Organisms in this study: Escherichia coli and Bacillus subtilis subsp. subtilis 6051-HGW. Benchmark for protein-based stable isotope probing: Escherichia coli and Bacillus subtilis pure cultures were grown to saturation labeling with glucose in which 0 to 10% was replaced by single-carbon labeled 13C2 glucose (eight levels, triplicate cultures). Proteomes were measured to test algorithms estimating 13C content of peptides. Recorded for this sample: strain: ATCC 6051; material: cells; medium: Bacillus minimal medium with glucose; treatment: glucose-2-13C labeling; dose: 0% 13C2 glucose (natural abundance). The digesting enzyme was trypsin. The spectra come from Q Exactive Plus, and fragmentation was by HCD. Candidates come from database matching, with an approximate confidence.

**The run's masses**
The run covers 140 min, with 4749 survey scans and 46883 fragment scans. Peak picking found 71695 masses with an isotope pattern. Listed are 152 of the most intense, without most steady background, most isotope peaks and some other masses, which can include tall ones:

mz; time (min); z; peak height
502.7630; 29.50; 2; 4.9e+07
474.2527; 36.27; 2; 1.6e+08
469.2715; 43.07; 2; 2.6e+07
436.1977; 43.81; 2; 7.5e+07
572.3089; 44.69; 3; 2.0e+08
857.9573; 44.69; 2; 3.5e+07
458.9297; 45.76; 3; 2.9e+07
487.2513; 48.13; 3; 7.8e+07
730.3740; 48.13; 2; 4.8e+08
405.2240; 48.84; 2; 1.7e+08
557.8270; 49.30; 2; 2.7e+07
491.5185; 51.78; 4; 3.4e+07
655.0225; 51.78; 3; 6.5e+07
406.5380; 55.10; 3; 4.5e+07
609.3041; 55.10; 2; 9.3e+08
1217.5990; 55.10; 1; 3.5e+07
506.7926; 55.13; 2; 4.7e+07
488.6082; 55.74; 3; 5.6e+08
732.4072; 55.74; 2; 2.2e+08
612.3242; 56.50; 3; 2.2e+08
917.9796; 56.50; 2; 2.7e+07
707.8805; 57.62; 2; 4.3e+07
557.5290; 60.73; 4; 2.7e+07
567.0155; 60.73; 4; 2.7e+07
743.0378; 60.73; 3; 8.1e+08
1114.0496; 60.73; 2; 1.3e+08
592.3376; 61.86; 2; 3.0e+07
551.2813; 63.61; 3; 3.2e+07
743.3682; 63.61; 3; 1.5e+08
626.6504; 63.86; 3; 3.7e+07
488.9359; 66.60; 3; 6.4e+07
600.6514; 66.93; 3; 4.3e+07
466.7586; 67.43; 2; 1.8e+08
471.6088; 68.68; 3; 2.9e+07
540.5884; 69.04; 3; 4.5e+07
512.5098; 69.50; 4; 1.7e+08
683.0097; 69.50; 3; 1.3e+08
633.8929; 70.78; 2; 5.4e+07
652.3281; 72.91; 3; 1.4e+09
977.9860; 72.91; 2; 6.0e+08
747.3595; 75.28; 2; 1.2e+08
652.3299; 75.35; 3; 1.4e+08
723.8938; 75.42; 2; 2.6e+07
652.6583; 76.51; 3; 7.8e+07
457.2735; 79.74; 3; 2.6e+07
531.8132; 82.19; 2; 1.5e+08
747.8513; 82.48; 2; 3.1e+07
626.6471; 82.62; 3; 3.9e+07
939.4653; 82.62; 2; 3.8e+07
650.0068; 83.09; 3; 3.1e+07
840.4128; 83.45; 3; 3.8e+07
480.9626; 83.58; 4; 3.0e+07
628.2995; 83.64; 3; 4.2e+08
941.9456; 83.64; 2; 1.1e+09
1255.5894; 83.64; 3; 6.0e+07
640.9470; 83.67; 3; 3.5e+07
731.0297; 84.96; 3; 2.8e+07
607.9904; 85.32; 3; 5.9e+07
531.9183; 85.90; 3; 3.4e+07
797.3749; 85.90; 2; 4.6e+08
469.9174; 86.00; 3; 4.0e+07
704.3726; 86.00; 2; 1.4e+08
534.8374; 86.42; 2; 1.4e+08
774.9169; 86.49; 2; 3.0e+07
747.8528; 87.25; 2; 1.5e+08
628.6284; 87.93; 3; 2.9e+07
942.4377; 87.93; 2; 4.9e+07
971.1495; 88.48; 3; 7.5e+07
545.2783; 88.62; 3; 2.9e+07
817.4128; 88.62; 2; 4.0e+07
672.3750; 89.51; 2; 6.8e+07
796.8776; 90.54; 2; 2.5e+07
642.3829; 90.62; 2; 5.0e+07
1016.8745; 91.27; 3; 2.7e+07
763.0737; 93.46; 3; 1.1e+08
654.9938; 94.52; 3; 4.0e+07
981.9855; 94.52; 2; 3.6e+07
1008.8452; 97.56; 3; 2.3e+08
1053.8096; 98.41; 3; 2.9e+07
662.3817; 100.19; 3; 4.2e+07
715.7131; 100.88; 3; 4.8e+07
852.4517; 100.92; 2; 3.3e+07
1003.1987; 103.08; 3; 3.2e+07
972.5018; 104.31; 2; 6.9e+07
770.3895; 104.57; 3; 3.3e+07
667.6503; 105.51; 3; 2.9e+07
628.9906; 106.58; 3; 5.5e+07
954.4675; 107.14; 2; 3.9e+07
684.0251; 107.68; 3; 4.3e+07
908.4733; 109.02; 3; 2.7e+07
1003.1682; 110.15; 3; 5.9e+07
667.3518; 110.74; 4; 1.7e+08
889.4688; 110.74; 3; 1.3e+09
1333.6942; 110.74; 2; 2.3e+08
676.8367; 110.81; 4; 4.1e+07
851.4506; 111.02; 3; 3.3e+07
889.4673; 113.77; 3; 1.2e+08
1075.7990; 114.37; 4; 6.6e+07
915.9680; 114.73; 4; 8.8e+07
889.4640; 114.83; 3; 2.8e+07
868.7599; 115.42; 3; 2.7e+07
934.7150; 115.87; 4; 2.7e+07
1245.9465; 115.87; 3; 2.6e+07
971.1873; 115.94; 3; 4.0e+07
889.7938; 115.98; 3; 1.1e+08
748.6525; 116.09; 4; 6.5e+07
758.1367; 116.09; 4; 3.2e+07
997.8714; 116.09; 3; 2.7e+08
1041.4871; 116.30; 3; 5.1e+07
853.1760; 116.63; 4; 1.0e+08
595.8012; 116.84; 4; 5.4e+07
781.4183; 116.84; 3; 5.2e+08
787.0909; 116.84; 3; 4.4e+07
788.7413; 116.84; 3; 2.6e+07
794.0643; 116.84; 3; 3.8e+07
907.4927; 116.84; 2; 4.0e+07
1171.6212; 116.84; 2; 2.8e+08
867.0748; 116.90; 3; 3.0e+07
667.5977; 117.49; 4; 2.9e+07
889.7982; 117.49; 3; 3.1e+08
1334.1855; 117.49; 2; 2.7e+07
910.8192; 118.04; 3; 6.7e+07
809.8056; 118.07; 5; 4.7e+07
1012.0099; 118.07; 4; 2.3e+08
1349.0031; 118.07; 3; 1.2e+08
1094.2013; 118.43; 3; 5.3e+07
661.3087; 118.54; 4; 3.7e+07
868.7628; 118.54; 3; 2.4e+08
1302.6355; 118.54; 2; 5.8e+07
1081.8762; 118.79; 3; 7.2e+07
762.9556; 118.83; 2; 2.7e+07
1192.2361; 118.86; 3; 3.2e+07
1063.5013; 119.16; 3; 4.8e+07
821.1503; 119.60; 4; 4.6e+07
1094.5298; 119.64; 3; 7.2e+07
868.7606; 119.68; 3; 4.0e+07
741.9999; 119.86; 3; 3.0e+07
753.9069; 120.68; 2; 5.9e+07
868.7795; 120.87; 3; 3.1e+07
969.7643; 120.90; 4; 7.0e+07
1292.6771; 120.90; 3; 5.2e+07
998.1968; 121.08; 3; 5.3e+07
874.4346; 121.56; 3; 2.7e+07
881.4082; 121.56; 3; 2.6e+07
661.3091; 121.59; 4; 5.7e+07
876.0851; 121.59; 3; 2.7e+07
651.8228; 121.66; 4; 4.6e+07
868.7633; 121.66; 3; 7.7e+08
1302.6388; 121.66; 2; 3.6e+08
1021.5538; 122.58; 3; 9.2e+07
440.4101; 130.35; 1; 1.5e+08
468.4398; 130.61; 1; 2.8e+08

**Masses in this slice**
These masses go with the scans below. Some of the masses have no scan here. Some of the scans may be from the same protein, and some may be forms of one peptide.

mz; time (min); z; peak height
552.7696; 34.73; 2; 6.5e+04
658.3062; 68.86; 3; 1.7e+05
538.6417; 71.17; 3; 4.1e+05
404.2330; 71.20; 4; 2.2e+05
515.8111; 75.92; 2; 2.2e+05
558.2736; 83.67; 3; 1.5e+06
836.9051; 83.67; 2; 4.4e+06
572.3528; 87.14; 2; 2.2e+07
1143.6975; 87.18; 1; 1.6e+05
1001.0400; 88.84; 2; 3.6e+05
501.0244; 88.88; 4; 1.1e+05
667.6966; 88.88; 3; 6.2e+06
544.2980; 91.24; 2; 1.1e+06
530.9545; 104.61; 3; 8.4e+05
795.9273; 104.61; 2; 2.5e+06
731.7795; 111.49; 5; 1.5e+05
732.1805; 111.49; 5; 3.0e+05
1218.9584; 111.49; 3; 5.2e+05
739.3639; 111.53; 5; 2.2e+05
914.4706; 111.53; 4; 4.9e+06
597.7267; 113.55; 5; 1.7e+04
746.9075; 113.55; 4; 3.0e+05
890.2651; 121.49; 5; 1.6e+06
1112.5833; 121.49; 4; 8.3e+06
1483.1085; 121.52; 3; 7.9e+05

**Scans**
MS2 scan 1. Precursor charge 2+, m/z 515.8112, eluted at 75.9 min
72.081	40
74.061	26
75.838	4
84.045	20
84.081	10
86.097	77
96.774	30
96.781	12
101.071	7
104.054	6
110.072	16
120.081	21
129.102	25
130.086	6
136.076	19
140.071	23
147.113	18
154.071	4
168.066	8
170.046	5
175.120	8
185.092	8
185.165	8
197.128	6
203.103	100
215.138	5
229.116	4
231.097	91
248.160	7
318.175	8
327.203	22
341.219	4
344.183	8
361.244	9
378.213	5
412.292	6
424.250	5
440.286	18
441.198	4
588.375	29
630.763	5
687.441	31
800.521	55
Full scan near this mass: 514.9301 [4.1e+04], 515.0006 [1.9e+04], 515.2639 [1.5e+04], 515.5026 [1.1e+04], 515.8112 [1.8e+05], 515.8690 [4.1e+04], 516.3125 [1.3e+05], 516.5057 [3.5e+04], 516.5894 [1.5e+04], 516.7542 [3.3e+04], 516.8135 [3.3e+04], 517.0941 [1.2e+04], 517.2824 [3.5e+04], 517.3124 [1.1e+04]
Leading candidate: TELVNILTK
Estimated confidence: 99%
What each peak is:
72.081	immonium V
74.061	a1+
84.045	immonium E-H2O
84.081	immonium K-NH3
86.097	immonium L/I
129.102	y1-H2O+
130.086	y1-NH3+
147.113	y1+
197.128	int(LT-H2O)
203.103	a2+
215.138	int(LT)
231.097	b2+
248.160	y2+
327.203	int(LVN)
341.219	int(NIL)
344.183	b3+
361.244	y3+
440.286	int(LVNI)
588.375	y5+
687.441	y6+
800.521	y7+

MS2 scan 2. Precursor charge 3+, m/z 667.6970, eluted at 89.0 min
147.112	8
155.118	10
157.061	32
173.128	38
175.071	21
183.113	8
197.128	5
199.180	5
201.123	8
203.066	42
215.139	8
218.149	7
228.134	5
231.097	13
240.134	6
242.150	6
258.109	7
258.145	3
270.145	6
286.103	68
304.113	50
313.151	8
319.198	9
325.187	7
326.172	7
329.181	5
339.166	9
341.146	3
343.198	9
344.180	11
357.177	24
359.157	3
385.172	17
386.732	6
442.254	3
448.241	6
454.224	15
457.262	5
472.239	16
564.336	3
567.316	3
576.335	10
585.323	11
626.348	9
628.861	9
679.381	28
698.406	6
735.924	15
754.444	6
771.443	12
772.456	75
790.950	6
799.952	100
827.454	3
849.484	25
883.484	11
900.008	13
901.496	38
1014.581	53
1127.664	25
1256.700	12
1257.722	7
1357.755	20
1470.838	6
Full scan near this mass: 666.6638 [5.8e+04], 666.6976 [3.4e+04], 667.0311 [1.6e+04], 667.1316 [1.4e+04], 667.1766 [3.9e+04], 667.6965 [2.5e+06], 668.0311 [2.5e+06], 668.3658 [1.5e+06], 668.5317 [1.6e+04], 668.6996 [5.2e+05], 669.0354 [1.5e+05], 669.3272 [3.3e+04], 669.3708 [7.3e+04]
Leading candidate: SDTVGAITEILEPVKETAK
Estimated confidence: 99%
What each peak is:
147.112	y1+
175.071	a2+
197.128	int(PV)
201.123	y2-NH3+
203.066	b2+
215.139	int(IT)
218.149	y2+
228.134	int(VGA)
231.097	int(TE)
240.134	int(KE-H2O)
242.150	int(GAI)
258.145	int(KE)
286.103	b3-H2O+
304.113	b3+
319.198	y3+
326.172	int(EPV)
329.181	int(TVGA)
343.198	int(GAIT)
344.180	int(ITE)
385.172	b4-H2O+
386.732	y7++
448.241	y4+
457.262	int(ITEI)
564.336	y10++
576.335	y5+
626.348	int(PVKETA)
628.861	y11++
679.381	y12++
735.924	y13++
754.444	y7-H2O+
771.443	y14++
772.456	y7+
790.950	y15-H2O++
799.952	y15++
849.484	y16++
883.484	y8-H2O+
900.008	y17++
901.496	y8+
1014.581	y9+
1127.664	y10+
1256.700	y11+
1357.755	y12+
1470.838	y13+

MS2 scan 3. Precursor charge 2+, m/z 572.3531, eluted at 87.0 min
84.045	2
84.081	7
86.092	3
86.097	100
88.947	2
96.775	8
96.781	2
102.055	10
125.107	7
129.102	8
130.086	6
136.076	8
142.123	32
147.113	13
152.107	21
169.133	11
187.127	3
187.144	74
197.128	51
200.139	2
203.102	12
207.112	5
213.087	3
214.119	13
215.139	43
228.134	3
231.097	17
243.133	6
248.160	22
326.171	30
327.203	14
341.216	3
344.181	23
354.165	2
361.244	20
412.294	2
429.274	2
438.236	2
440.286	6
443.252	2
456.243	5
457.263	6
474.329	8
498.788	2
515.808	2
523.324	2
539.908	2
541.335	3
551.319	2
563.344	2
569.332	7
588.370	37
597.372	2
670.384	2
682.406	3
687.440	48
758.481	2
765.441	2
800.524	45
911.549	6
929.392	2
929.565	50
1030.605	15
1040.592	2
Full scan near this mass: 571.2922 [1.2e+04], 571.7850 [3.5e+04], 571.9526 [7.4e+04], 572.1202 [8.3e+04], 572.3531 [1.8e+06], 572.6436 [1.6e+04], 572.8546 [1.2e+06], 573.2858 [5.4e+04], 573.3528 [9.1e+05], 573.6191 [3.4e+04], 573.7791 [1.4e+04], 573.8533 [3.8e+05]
Against scan 1, the neutral mass is about 113.08 Da heavier. Shared peaks include that scan's y1+, y2+, y3+, y5+, y6+ and y7+. Moved by the same mass: that scan's b2+ to 344.181 (b3+ here), b3+ to 457.263 (b4+ here).
Leading candidate: LTELVNILTK
Estimated confidence: 99%
What each peak is:
84.045	immonium E-H2O
84.081	immonium K-NH3
86.097	immonium L/I
102.055	immonium E
129.102	y1-H2O+
130.086	y1-NH3+
147.113	y1+
187.144	a2+
197.128	b2-H2O+
200.139	int(NI-CO)
203.102	int(TE-CO)
213.087	int(TE-H2O)
214.119	int(VN)
215.139	b2+
228.134	int(NI)
231.097	int(TE)
243.133	int(EL)
248.160	y2+
326.171	b3-H2O+
327.203	int(LVN)
341.216	int(NIL)
344.181	b3+
361.244	y3+
440.286	int(LVNI)
443.252	int(TELV)
456.243	int(ELVN)
457.263	b4+
474.329	y4+
515.808	y9++
563.344	p-H2O++
588.370	y5+
687.440	y6+
800.524	y7+
911.549	y8-H2O+
929.565	y8+
1030.605	y9+

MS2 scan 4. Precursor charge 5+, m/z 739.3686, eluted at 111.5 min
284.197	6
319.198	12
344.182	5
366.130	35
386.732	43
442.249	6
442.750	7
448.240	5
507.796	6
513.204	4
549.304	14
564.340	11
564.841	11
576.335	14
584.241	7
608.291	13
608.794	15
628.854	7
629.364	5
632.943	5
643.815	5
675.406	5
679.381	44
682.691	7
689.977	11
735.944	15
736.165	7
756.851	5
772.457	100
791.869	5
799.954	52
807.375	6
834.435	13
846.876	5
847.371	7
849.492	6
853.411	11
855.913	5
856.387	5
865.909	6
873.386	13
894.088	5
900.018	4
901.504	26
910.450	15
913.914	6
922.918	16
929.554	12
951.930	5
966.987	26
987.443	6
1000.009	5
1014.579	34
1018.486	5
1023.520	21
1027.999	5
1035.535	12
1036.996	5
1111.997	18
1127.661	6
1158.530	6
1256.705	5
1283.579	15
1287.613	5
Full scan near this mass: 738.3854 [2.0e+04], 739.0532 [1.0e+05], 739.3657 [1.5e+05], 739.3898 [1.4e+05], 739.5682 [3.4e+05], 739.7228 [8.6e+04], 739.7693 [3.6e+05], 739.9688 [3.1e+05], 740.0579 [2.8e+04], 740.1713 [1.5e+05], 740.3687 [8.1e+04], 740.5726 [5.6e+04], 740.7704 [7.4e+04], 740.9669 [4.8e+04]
Against scan 2, this peptide measures about 1691.74 Da heavier. Shared peaks include scan 2's y10+, y10++, y11+, y11++, y12++, y15++, y16++ and y17++.
Leading candidate: SYDFAQSVATDEVLKSDTVGAITEILEPVKETAK with a calcium ion in place of two protons (+37.947 Da); the site is not settled
Estimated confidence: 90%
What each peak is:
319.198	y3+
344.182	int(ITE)
366.130	b3+
386.732	y7++
442.249	y8-H2O++
448.240	y4+
507.796	y9++
513.204	b4+
564.340	y10++
564.841	y10++ isotope
576.335	y5+
584.241	b5+
628.854	y11++
675.406	y6+
679.381	y12++
772.457	y7+
799.954	y15++
846.876	b15++
847.371	b15++ isotope
849.492	y16++
900.018	y17++
901.504	y8+
1014.579	y9+
1111.997	b21++
1127.661	y10+
1256.705	y11+
1283.579	b24++

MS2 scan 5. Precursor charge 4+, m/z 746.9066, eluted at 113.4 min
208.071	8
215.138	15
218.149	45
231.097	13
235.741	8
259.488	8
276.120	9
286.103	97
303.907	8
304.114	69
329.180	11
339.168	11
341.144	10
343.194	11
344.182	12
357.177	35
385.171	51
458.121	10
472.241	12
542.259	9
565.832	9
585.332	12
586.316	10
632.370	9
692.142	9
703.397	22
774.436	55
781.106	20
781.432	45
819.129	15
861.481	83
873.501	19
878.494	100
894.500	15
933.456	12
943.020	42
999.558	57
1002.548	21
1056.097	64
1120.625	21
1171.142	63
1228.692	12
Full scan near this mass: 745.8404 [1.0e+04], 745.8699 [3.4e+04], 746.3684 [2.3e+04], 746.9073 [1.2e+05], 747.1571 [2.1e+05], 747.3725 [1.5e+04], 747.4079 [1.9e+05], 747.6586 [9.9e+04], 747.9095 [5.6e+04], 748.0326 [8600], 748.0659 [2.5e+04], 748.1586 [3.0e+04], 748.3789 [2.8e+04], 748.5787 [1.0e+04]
Compared with scan 2, this peptide measures about 983.53 Da heavier. Recurring here: scan 2's b3+ and y2+. Shifted by that mass, divided by the ion's charge: that scan's y7++ to 878.494 (y17++ here), y10++ to 1056.097 (y20++ here), y11++ to 1120.625 (y21++ here), y12++ to 1171.142 (y22++ here).
Leading candidate: SDTVGAITEILEPVKETAKEVAATAIEAK
Estimated confidence: 99%
What each peak is:
215.138	int(IT)
218.149	y2+
231.097	int(TE)
276.120	a3+
286.103	b3-H2O+
304.114	b3+
329.180	y3-H2O+
343.194	y7-H2O++
344.182	int(ITE)
385.171	b4-H2O+
565.832	y11++
632.370	y6+
703.397	y7+
774.436	y8+
781.106	y22+++
861.481	y25+++
873.501	y9+
878.494	y17++
894.500	y26+++
943.020	y18++
999.558	y19++
1002.548	y10+
1056.097	y20++
1120.625	y21++
1171.142	y22++

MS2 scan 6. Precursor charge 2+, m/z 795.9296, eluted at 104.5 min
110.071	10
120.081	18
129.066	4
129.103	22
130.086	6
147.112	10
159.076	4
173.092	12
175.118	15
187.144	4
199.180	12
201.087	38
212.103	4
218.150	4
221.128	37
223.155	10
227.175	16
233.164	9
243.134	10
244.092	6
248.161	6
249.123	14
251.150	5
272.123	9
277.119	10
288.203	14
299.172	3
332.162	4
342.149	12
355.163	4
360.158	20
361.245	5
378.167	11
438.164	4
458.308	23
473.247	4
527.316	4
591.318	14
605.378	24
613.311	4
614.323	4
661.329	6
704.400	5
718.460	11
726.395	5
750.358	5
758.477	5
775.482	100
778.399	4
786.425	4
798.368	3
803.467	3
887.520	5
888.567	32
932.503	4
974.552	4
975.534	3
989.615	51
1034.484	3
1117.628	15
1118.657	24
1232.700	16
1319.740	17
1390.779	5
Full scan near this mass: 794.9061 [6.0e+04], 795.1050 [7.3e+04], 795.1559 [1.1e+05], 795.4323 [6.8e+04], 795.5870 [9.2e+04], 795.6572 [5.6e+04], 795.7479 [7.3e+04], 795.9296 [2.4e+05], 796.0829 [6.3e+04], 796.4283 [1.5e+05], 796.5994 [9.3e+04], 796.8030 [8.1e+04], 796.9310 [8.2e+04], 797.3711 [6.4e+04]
Leading candidate: AEASNETIGLFGLLR
Estimated confidence: 99%
What each peak is:
120.081	immonium F
159.076	int(AS)
173.092	a2+
175.118	y1+
199.180	int(LL-CO)
201.087	b2+
227.175	int(LL)
244.092	int(NE)
272.123	b3+
288.203	y2+
458.308	y4+
605.378	y5+
718.460	y6+
775.482	y7+
798.368	b8-H2O+
888.567	y8+
989.615	y9+
1118.657	y10+
1232.700	y11+
1319.740	y12+
1390.779	y13+

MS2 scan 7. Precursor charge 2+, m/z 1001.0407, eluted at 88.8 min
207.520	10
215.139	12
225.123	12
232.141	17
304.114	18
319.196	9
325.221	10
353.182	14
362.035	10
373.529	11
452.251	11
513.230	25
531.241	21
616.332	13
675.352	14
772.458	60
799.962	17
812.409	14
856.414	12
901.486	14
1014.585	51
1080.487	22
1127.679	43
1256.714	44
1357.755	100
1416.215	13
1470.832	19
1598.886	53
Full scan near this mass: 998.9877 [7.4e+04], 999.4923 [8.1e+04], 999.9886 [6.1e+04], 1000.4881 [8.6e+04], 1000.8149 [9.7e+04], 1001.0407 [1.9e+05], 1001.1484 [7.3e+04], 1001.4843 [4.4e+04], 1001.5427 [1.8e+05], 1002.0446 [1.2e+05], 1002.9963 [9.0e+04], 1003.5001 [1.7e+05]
Same neutral mass as scan 2, in a different charge state and at about the same time. The peaks in common include scan 2's y7+, y8+, y9+, y10+, y11+, y12+, y13+ and y15++.
Leading candidate: SDTVGAITEILEPVKETAK
Estimated confidence: 99%
What each peak is:
215.139	int(IT)
304.114	b3+
319.196	y3+
325.221	int(PVK)
513.230	b6-H2O+
531.241	b6+
772.458	y7+
799.962	y15++
856.414	b9-H2O+
901.486	y8+
1014.585	y9+
1127.679	y10+
1256.714	y11+
1357.755	y12+
1470.832	y13+
1598.886	y15+

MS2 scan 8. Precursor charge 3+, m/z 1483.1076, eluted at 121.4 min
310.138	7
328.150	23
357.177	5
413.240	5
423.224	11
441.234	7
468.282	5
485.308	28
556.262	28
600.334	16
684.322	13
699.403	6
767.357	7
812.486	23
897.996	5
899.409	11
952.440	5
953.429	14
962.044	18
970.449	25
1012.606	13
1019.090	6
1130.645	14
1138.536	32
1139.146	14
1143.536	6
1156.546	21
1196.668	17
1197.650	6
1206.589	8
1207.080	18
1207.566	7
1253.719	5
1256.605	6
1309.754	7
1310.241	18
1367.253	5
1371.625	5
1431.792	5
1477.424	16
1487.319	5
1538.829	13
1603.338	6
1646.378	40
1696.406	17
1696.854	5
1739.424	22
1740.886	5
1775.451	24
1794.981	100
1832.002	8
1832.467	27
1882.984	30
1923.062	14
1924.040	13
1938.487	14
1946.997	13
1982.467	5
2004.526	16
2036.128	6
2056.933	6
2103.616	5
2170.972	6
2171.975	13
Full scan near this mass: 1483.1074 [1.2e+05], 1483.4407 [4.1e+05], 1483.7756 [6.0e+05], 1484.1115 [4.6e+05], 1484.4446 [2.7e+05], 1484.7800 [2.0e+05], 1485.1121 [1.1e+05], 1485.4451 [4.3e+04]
Leading candidate: PETIDQTNASVSQSQQDLIDQLLKPEVQESLTVLVDQLPK
Estimated confidence: 99%
What each peak is:
310.138	b3-H2O+
328.150	b3+
357.177	int(IDQ)
413.240	a4+
423.224	b4-H2O+
441.234	b4+
468.282	y4-NH3+
485.308	y4+
556.262	b5+
600.334	y5+
684.322	b6+
699.403	y6+
767.357	b7-H2O+
812.486	y7+
897.996	y16++
899.409	b8+
952.440	b9-H2O+
953.429	b9-NH3+
962.044	y17++
970.449	b9+
1012.606	y9+
1130.645	y20-NH3++
1138.536	b11-H2O+
1139.146	y20++
1156.546	b11+
1196.668	y21++
1309.754	y23++
1367.253	y24++
1371.625	b13+
1477.424	p-NH3+++
1538.829	y27++
1646.378	y29++
1739.424	y31++
1794.981	y16+
1832.002	y33++
1923.062	y17+
2036.128	y18+
2170.972	b20+
2171.975	b20+ isotope

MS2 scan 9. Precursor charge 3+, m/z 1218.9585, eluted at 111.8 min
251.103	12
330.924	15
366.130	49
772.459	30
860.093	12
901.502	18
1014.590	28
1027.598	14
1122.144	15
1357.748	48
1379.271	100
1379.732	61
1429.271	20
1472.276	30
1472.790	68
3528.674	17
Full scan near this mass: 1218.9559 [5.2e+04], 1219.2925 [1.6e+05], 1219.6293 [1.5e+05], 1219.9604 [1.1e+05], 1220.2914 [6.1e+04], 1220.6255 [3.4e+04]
Relative to scan 4, the neutral mass is about 37.95 Da lighter. Shared peaks include scan 4's b3+, y7+, y8+ and y9+.
Leading candidate: SYDFAQSVATDEVLKSDTVGAITEILEPVKETAK
Estimated confidence: 60%
What each peak is:
251.103	b2+
366.130	b3+
772.459	y7+
901.502	y8+
1014.590	y9+
1357.748	y12+
1472.276	y28++
1472.790	y28++ isotope

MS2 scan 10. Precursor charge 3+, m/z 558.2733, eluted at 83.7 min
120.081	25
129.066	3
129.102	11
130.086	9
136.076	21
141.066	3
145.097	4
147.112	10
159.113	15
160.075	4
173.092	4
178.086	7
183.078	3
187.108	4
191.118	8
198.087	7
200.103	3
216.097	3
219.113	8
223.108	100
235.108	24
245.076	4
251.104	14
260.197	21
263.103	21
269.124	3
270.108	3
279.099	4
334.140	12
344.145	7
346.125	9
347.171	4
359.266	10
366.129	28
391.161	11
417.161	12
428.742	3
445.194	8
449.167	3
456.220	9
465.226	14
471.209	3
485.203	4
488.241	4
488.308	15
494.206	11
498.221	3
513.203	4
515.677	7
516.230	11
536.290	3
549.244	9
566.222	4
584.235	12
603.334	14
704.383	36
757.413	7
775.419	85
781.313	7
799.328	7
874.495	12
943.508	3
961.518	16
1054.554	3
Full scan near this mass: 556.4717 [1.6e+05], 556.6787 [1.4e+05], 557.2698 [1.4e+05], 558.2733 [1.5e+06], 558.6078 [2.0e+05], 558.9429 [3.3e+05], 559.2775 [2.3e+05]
Against scan 4, this peptide measures about 2020.01 Da lighter. The peaks in common include scan 4's b3+, b4+ and b5+.
Leading candidate: SYDFAQSVATDEVLK
Estimated confidence: 99%
What each peak is:
120.081	immonium F
129.102	y1-H2O+
130.086	y1-NH3+
136.076	immonium Y
145.097	int(AT-CO)
147.112	y1+
159.113	int(SV-CO)
173.092	int(AT)
187.108	int(SV)
191.118	int(FA-CO)
198.087	int(QS-H2O)
200.103	int(AQ)
216.097	int(QS)
219.113	int(FA)
223.108	a2+
235.108	int(DF-CO)
245.076	int(DE)
251.104	b2+
260.197	y2+
263.103	int(DF)
279.099	int(YD)
334.140	int(DFA)
344.145	int(DEV)
346.125	int(TDE)
347.171	int(FAQ)
359.266	y3+
366.129	b3+
417.161	int(ATDE)
428.742	y8-H2O++
445.194	int(TDEV)
485.203	a4+
488.308	y4+
513.203	b4+
536.290	y10-H2O++
566.222	b5-H2O+
584.235	b5+
603.334	y5+
704.383	y6+
757.413	y7-H2O+
775.419	y7+
781.313	b7-H2O+
799.328	b7+
874.495	y8+
943.508	y9-H2O+
961.518	y9+

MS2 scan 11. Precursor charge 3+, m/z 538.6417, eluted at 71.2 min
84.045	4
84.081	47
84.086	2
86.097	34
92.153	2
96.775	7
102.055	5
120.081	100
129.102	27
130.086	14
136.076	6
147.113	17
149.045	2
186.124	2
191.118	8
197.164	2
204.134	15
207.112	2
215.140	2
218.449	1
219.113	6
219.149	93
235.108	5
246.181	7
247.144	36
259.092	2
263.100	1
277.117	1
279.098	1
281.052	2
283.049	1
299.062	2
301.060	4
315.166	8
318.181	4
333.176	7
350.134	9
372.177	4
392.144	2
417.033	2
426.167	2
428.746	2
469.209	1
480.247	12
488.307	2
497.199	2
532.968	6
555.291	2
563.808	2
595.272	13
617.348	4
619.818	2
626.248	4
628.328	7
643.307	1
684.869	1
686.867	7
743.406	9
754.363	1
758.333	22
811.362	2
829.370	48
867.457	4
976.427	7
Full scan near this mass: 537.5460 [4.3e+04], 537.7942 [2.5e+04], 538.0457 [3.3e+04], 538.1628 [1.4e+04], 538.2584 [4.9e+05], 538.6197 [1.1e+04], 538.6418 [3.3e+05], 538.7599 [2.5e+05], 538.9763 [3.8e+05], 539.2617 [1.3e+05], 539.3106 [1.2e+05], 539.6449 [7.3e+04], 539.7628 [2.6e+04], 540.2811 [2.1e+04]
Leading candidate: KLERDELIEELVK
Estimated confidence: 99%
What each peak is:
84.045	immonium E-H2O
84.081	immonium K-NH3
86.097	immonium L/I
102.055	immonium E
129.102	y1-H2O+
130.086	y1-NH3+
147.113	y1+
246.181	y2+
488.307	y4+
532.968	p-NH3+++
555.291	b9-NH3++
563.808	b9++
617.348	y5+
619.818	b10-NH3++
628.328	b10++
684.869	b11++
686.867	y11++
743.406	y12++
754.363	b6-NH3+
867.457	b7-NH3+
Further peaks fit a co-eluting peptide: VFAYDFEGK [z=2] - y2+ 204.134, b2+ 247.144, b3+ 318.181, y3+ 333.176, y4+ 480.247, y5+ 595.272, y6+ 758.333, y7+ 829.370

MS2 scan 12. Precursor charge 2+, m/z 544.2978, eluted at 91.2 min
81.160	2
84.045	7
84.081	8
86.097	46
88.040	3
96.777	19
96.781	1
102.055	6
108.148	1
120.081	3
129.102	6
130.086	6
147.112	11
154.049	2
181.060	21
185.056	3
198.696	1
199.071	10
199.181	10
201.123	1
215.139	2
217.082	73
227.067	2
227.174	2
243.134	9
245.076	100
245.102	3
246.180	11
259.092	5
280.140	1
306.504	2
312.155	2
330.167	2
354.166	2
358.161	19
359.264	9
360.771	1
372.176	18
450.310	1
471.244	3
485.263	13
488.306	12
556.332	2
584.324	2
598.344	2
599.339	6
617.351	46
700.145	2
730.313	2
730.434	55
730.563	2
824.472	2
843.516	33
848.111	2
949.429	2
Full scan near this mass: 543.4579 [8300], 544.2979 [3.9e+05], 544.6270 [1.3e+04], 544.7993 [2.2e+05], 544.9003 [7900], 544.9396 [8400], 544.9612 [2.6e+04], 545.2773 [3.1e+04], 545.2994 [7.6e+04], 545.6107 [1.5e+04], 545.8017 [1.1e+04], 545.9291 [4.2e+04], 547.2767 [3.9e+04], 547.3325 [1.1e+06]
Relative to scan 11, the neutral mass is about 526.32 Da lighter. Shared peaks include scan 11's y1+, y2+, y4+ and y5+.
Leading candidate: DELIEELVK
Estimated confidence: 99%
What each peak is:
84.045	immonium E-H2O
84.081	immonium K-NH3
86.097	immonium L/I
88.040	a1+
102.055	immonium E
129.102	y1-H2O+
130.086	y1-NH3+
147.112	y1+
199.181	int(LI-CO)
215.139	int(EL-CO)
217.082	a2+
227.067	b2-H2O+
227.174	int(LI)
243.134	int(EL)
245.076	b2+
246.180	y2+
259.092	int(EE)
330.167	a3+
354.166	int(IEE-H2O)
358.161	b3+
359.264	y3+
372.176	int(IEE)
471.244	b4+
485.263	int(ELIE)
488.306	y4+
599.339	y5-H2O+
617.351	y5+
730.434	y6+
843.516	y7+

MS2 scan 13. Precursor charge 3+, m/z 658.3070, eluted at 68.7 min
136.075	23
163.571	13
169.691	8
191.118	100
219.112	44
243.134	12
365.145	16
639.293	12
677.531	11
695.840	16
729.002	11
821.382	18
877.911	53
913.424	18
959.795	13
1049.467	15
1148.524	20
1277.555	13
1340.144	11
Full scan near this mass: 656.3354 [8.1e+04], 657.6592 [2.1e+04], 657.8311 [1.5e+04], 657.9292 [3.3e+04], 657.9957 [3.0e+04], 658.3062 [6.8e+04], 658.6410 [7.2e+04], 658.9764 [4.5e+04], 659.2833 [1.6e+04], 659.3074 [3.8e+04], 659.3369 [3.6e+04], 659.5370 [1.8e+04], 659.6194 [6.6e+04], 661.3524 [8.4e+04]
Leading candidate: FANSYLEVMN[+0.9840]ERENQK
Estimated confidence: 50%
Not ruled out: FANSYLEVMNEREN[+0.9840]QK (prob. 30%)
The fragments leave the site open.
What each peak is, taking the likeliest candidate:
136.075	immonium Y
191.118	a2+
219.112	b2+
243.134	int(LE)
365.145	int(NSY)
639.293	y10++
695.840	y11++
877.911	y14++
913.424	y15++
1049.467	y8+
1148.524	y9+
1277.555	y10+

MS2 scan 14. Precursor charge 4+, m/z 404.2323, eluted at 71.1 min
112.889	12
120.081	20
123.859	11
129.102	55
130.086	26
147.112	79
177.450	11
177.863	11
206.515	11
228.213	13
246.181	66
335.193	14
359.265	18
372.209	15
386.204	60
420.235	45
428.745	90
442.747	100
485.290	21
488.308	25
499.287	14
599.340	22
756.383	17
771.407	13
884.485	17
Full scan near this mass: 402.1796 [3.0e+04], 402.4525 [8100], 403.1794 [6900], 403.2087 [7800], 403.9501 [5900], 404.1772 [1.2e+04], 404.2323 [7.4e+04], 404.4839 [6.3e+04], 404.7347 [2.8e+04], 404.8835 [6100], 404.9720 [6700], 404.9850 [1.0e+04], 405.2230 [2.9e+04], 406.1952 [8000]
The same neutral mass as scan 11, at another charge and at about the same time. The peaks in common include that scan's y1+, y2+ and y4+.
Leading candidate: KLERDELIEELVK
Estimated confidence: 99%
What each peak is:
129.102	y1-H2O+
130.086	y1-NH3+
147.112	y1+
246.181	y2+
359.265	y3+
372.209	y12++++
386.204	b6++
442.747	b7++
488.308	y4+
499.287	b8++
599.340	y5-H2O+
771.407	b6+
884.485	b7+

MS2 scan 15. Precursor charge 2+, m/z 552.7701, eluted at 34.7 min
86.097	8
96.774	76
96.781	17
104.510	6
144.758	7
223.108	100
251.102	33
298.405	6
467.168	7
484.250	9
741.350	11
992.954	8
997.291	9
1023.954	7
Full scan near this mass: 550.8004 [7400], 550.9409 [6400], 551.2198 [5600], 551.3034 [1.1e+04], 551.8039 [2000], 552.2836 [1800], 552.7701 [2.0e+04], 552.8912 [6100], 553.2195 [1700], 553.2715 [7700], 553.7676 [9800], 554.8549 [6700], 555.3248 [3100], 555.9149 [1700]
Leading candidate: SYLEQHKEA
Estimated confidence: 90%
What each peak is:
86.097	immonium L/I
223.108	a2+
251.102	b2+
484.250	y4+
741.350	y6+

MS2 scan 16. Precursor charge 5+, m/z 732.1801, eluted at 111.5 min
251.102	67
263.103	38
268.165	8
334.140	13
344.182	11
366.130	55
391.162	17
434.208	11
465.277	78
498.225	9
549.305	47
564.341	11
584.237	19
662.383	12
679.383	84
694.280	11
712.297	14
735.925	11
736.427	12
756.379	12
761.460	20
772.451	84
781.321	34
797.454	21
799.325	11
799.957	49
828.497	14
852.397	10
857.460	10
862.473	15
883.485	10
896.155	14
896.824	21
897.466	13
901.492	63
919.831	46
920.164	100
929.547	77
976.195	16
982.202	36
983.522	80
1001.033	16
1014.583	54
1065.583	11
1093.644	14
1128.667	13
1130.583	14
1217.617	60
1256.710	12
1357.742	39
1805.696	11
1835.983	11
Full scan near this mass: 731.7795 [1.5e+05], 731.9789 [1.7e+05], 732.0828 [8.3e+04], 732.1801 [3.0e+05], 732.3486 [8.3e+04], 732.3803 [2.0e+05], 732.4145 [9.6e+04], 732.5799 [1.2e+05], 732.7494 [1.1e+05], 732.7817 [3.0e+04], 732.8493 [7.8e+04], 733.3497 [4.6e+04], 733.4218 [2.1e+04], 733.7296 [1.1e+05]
Leading candidate: SYDFAQSVATDEVLKSDTVGAITEILEPVKETAK picked at isotope +2
Estimated confidence: 99%
What each peak is:
251.102	b2+
263.103	int(DF)
334.140	int(DFA)
344.182	int(ITE)
366.130	b3+
564.341	y10++
584.237	b5+
679.383	y12++
694.280	b6-H2O+
712.297	b6+
735.925	y13++
736.427	y13++ isotope
772.451	y7+
781.321	b7-H2O+
799.325	b7+
799.957	y15++
862.473	y24+++
883.485	y8-H2O+
896.155	y25+++
901.492	y8+
919.831	y26+++
920.164	y26+++ isotope
1001.033	y19++
1014.583	y9+
1256.710	y11+
1357.742	y12+

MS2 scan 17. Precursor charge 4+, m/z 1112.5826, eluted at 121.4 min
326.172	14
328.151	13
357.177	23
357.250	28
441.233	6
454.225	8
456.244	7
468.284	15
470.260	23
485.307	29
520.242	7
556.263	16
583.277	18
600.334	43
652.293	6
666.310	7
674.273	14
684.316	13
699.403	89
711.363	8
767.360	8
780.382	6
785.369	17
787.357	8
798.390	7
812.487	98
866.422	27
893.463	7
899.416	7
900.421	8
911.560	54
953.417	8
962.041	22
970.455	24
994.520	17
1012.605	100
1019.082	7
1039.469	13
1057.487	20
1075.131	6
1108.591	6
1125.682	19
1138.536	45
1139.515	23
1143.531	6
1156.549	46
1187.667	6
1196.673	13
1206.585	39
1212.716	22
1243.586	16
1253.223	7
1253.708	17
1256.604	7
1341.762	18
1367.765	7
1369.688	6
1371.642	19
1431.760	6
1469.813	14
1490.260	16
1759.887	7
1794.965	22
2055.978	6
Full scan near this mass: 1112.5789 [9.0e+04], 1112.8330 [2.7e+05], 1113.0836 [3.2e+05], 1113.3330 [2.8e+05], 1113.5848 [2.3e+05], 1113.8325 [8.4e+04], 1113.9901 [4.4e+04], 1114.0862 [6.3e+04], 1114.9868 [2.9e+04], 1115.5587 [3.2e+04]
The same neutral mass as scan 8, at another charge and at about the same time. The peaks in common include that scan's y4+, y5+, y6+, y7+, y9+, y16+, y17++ and y21++.
Leading candidate: PETIDQTNASVSQSQQDLIDQLLKPEVQESLTVLVDQLPK
Estimated confidence: 99%
What each peak is:
326.172	int(PEV)
328.151	b3+
357.177	int(IDQ)
357.250	y3+
441.233	b4+
456.244	int(LVDQ)
468.284	y4-NH3+
470.260	int(QDLI)
485.307	y4+
556.263	b5+
583.277	int(PEVQE)
600.334	y5+
666.310	b6-H2O+
684.316	b6+
699.403	y6+
767.360	b7-H2O+
785.369	b7+
812.487	y7+
899.416	b8+
911.560	y8+
953.417	b9-NH3+
962.041	y17++
970.455	b9+
1012.605	y9+
1039.469	b10-H2O+
1057.487	b10+
1075.131	y19++
1125.682	y10+
1138.536	b11-H2O+
1139.515	b11-NH3+
1156.549	b11+
1187.667	y21-H2O++
1196.673	y21++
1212.716	y11+
1243.586	b12+
1253.223	y22++
1341.762	y12+
1371.642	b13+
1469.813	y13+
1759.887	b32-H2O++
1794.965	y16+
2055.978	b19+

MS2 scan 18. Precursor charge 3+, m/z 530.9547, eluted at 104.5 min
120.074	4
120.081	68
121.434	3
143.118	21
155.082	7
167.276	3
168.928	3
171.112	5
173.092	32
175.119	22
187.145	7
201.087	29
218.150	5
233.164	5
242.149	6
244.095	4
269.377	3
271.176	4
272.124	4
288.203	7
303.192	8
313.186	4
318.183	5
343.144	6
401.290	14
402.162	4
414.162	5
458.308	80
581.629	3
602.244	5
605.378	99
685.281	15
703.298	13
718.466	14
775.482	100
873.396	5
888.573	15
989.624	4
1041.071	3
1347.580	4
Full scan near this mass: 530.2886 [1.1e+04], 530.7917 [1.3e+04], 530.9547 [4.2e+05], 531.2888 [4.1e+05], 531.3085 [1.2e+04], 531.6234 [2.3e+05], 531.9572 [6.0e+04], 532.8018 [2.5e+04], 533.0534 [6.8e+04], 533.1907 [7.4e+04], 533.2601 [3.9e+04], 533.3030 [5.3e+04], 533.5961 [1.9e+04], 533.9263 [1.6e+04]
The same neutral mass as scan 6, at another charge and at about the same time. The peaks in common include scan 6's y1+, y2+, y4+, y5+, y6+, y7+, y8+ and y9+.
Leading candidate: AEASNETIGLFGLLR
Estimated confidence: 99%
What each peak is:
120.081	immonium F
143.118	int(IG-CO)
171.112	int(IG)
173.092	a2+
175.119	y1+
201.087	b2+
244.095	int(NE)
271.176	y2-NH3+
272.124	b3+
288.203	y2+
303.192	y5++
318.183	int(GLF)
401.290	y3+
402.162	int(EASN)
458.308	y4+
602.244	b6+
605.378	y5+
685.281	b7-H2O+
703.298	b7+
718.466	y6+
775.482	y7+
873.396	b9+
888.573	y8+
989.624	y9+

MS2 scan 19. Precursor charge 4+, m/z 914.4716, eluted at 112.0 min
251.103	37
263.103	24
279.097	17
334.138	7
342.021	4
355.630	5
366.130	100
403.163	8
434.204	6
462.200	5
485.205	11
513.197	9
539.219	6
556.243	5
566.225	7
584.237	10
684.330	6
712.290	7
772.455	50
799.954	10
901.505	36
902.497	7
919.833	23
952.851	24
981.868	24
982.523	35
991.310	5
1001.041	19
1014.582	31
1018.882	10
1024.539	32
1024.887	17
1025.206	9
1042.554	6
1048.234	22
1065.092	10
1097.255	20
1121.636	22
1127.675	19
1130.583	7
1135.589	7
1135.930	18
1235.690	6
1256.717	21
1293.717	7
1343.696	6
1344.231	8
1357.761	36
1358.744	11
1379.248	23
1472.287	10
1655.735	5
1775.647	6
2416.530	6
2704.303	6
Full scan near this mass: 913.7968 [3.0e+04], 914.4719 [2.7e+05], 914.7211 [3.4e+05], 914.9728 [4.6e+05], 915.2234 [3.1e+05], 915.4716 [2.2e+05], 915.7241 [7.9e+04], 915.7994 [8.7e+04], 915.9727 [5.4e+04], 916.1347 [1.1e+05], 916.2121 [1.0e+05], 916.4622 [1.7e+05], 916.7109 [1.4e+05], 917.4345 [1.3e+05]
Compared with scan 4, the neutral mass is about 37.95 Da lighter. The peaks in common include scan 4's b4+, b5+, y7+, y8+, y9+, y10+, y11+ and y15++.
Leading candidate: SYDFAQSVATDEVLKSDTVGAITEILEPVKETAK
Estimated confidence: 99%
What each peak is:
251.103	b2+
263.103	int(DF)
279.097	int(YD)
334.138	int(DFA)
366.130	b3+
434.204	int(FAQS)
462.200	int(DFAQ)
485.205	a4+
513.197	b4+
556.243	a5+
566.225	b5-H2O+
584.237	b5+
712.290	b6+
772.455	y7+
799.954	y15++
901.505	y8+
919.833	y26+++
952.851	y27+++
981.868	y28+++
1001.041	y19++
1014.582	y9+
1024.539	y29+++
1048.234	y30+++
1065.092	y20++
1097.255	y31+++
1121.636	y21++
1127.675	y10+
1135.589	y32+++
1135.930	y32+++ isotope
1235.690	y23++
1256.717	y11+
1357.761	y12+
1379.248	y26++
1472.287	y28++

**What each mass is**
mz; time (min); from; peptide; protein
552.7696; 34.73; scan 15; SYLEQHKEA; yrzL
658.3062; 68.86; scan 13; FANSYLEVMN[+0.9840]ERENQK (uncertain); yjlC, if the peptide is right
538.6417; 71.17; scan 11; KLERDELIEELVK; yrzL
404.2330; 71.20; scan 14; KLERDELIEELVK; yrzL
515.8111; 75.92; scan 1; TELVNILTK; yjlC
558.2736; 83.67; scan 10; SYDFAQSVATDEVLK; yjlC
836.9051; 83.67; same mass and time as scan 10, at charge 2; SYDFAQSVATDEVLK; yjlC
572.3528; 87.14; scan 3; LTELVNILTK; yjlC
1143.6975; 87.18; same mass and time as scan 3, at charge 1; LTELVNILTK; yjlC
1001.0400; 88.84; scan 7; SDTVGAITEILEPVKETAK; yjlC
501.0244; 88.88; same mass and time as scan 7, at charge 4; SDTVGAITEILEPVKETAK; yjlC
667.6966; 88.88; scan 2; SDTVGAITEILEPVKETAK; yjlC
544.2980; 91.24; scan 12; DELIEELVK; yrzL
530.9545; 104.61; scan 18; AEASNETIGLFGLLR; yjlC
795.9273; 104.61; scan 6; AEASNETIGLFGLLR; yjlC
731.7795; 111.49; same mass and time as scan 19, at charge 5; SYDFAQSVATDEVLKSDTVGAITEILEPVKETAK; yjlC
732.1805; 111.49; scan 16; SYDFAQSVATDEVLKSDTVGAITEILEPVKETAK picked at isotope +2; yjlC
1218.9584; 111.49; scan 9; SYDFAQSVATDEVLKSDTVGAITEILEPVKETAK (uncertain); yjlC, if the peptide is right
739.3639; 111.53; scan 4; SYDFAQSVATDEVLKSDTVGAITEILEPVKETAK plus a calcium ion in place of two protons (+37.947 Da), site not determined; yjlC
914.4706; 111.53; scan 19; SYDFAQSVATDEVLKSDTVGAITEILEPVKETAK; yjlC
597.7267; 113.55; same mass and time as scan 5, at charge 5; SDTVGAITEILEPVKETAKEVAATAIEAK; yjlC
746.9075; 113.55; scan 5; SDTVGAITEILEPVKETAKEVAATAIEAK; yjlC
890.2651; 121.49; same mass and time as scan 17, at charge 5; PETIDQTNASVSQSQQDLIDQLLKPEVQESLTVLVDQLPK; yjlC
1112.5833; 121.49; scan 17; PETIDQTNASVSQSQQDLIDQLLKPEVQESLTVLVDQLPK; yjlC
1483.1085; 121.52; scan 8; PETIDQTNASVSQSQQDLIDQLLKPEVQESLTVLVDQLPK; yjlC

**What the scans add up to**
- Scans 1, 2, 3, 4, 5, 6, 7, 8, 10, 16, 17, 18 and 19: 8 peptides of Uncharacterized protein YjlC (yjlC, O34633). These scans cover residues 2-95 and 98-112 of its 140 residues. Scans 9 and 13 may belong here too.
- Scans 11, 12, 14 and 15: 3 peptides of UPF0297 protein YrzL (yrzL, Q7WY61). These scans cover residues 67-88 of its 88 residues.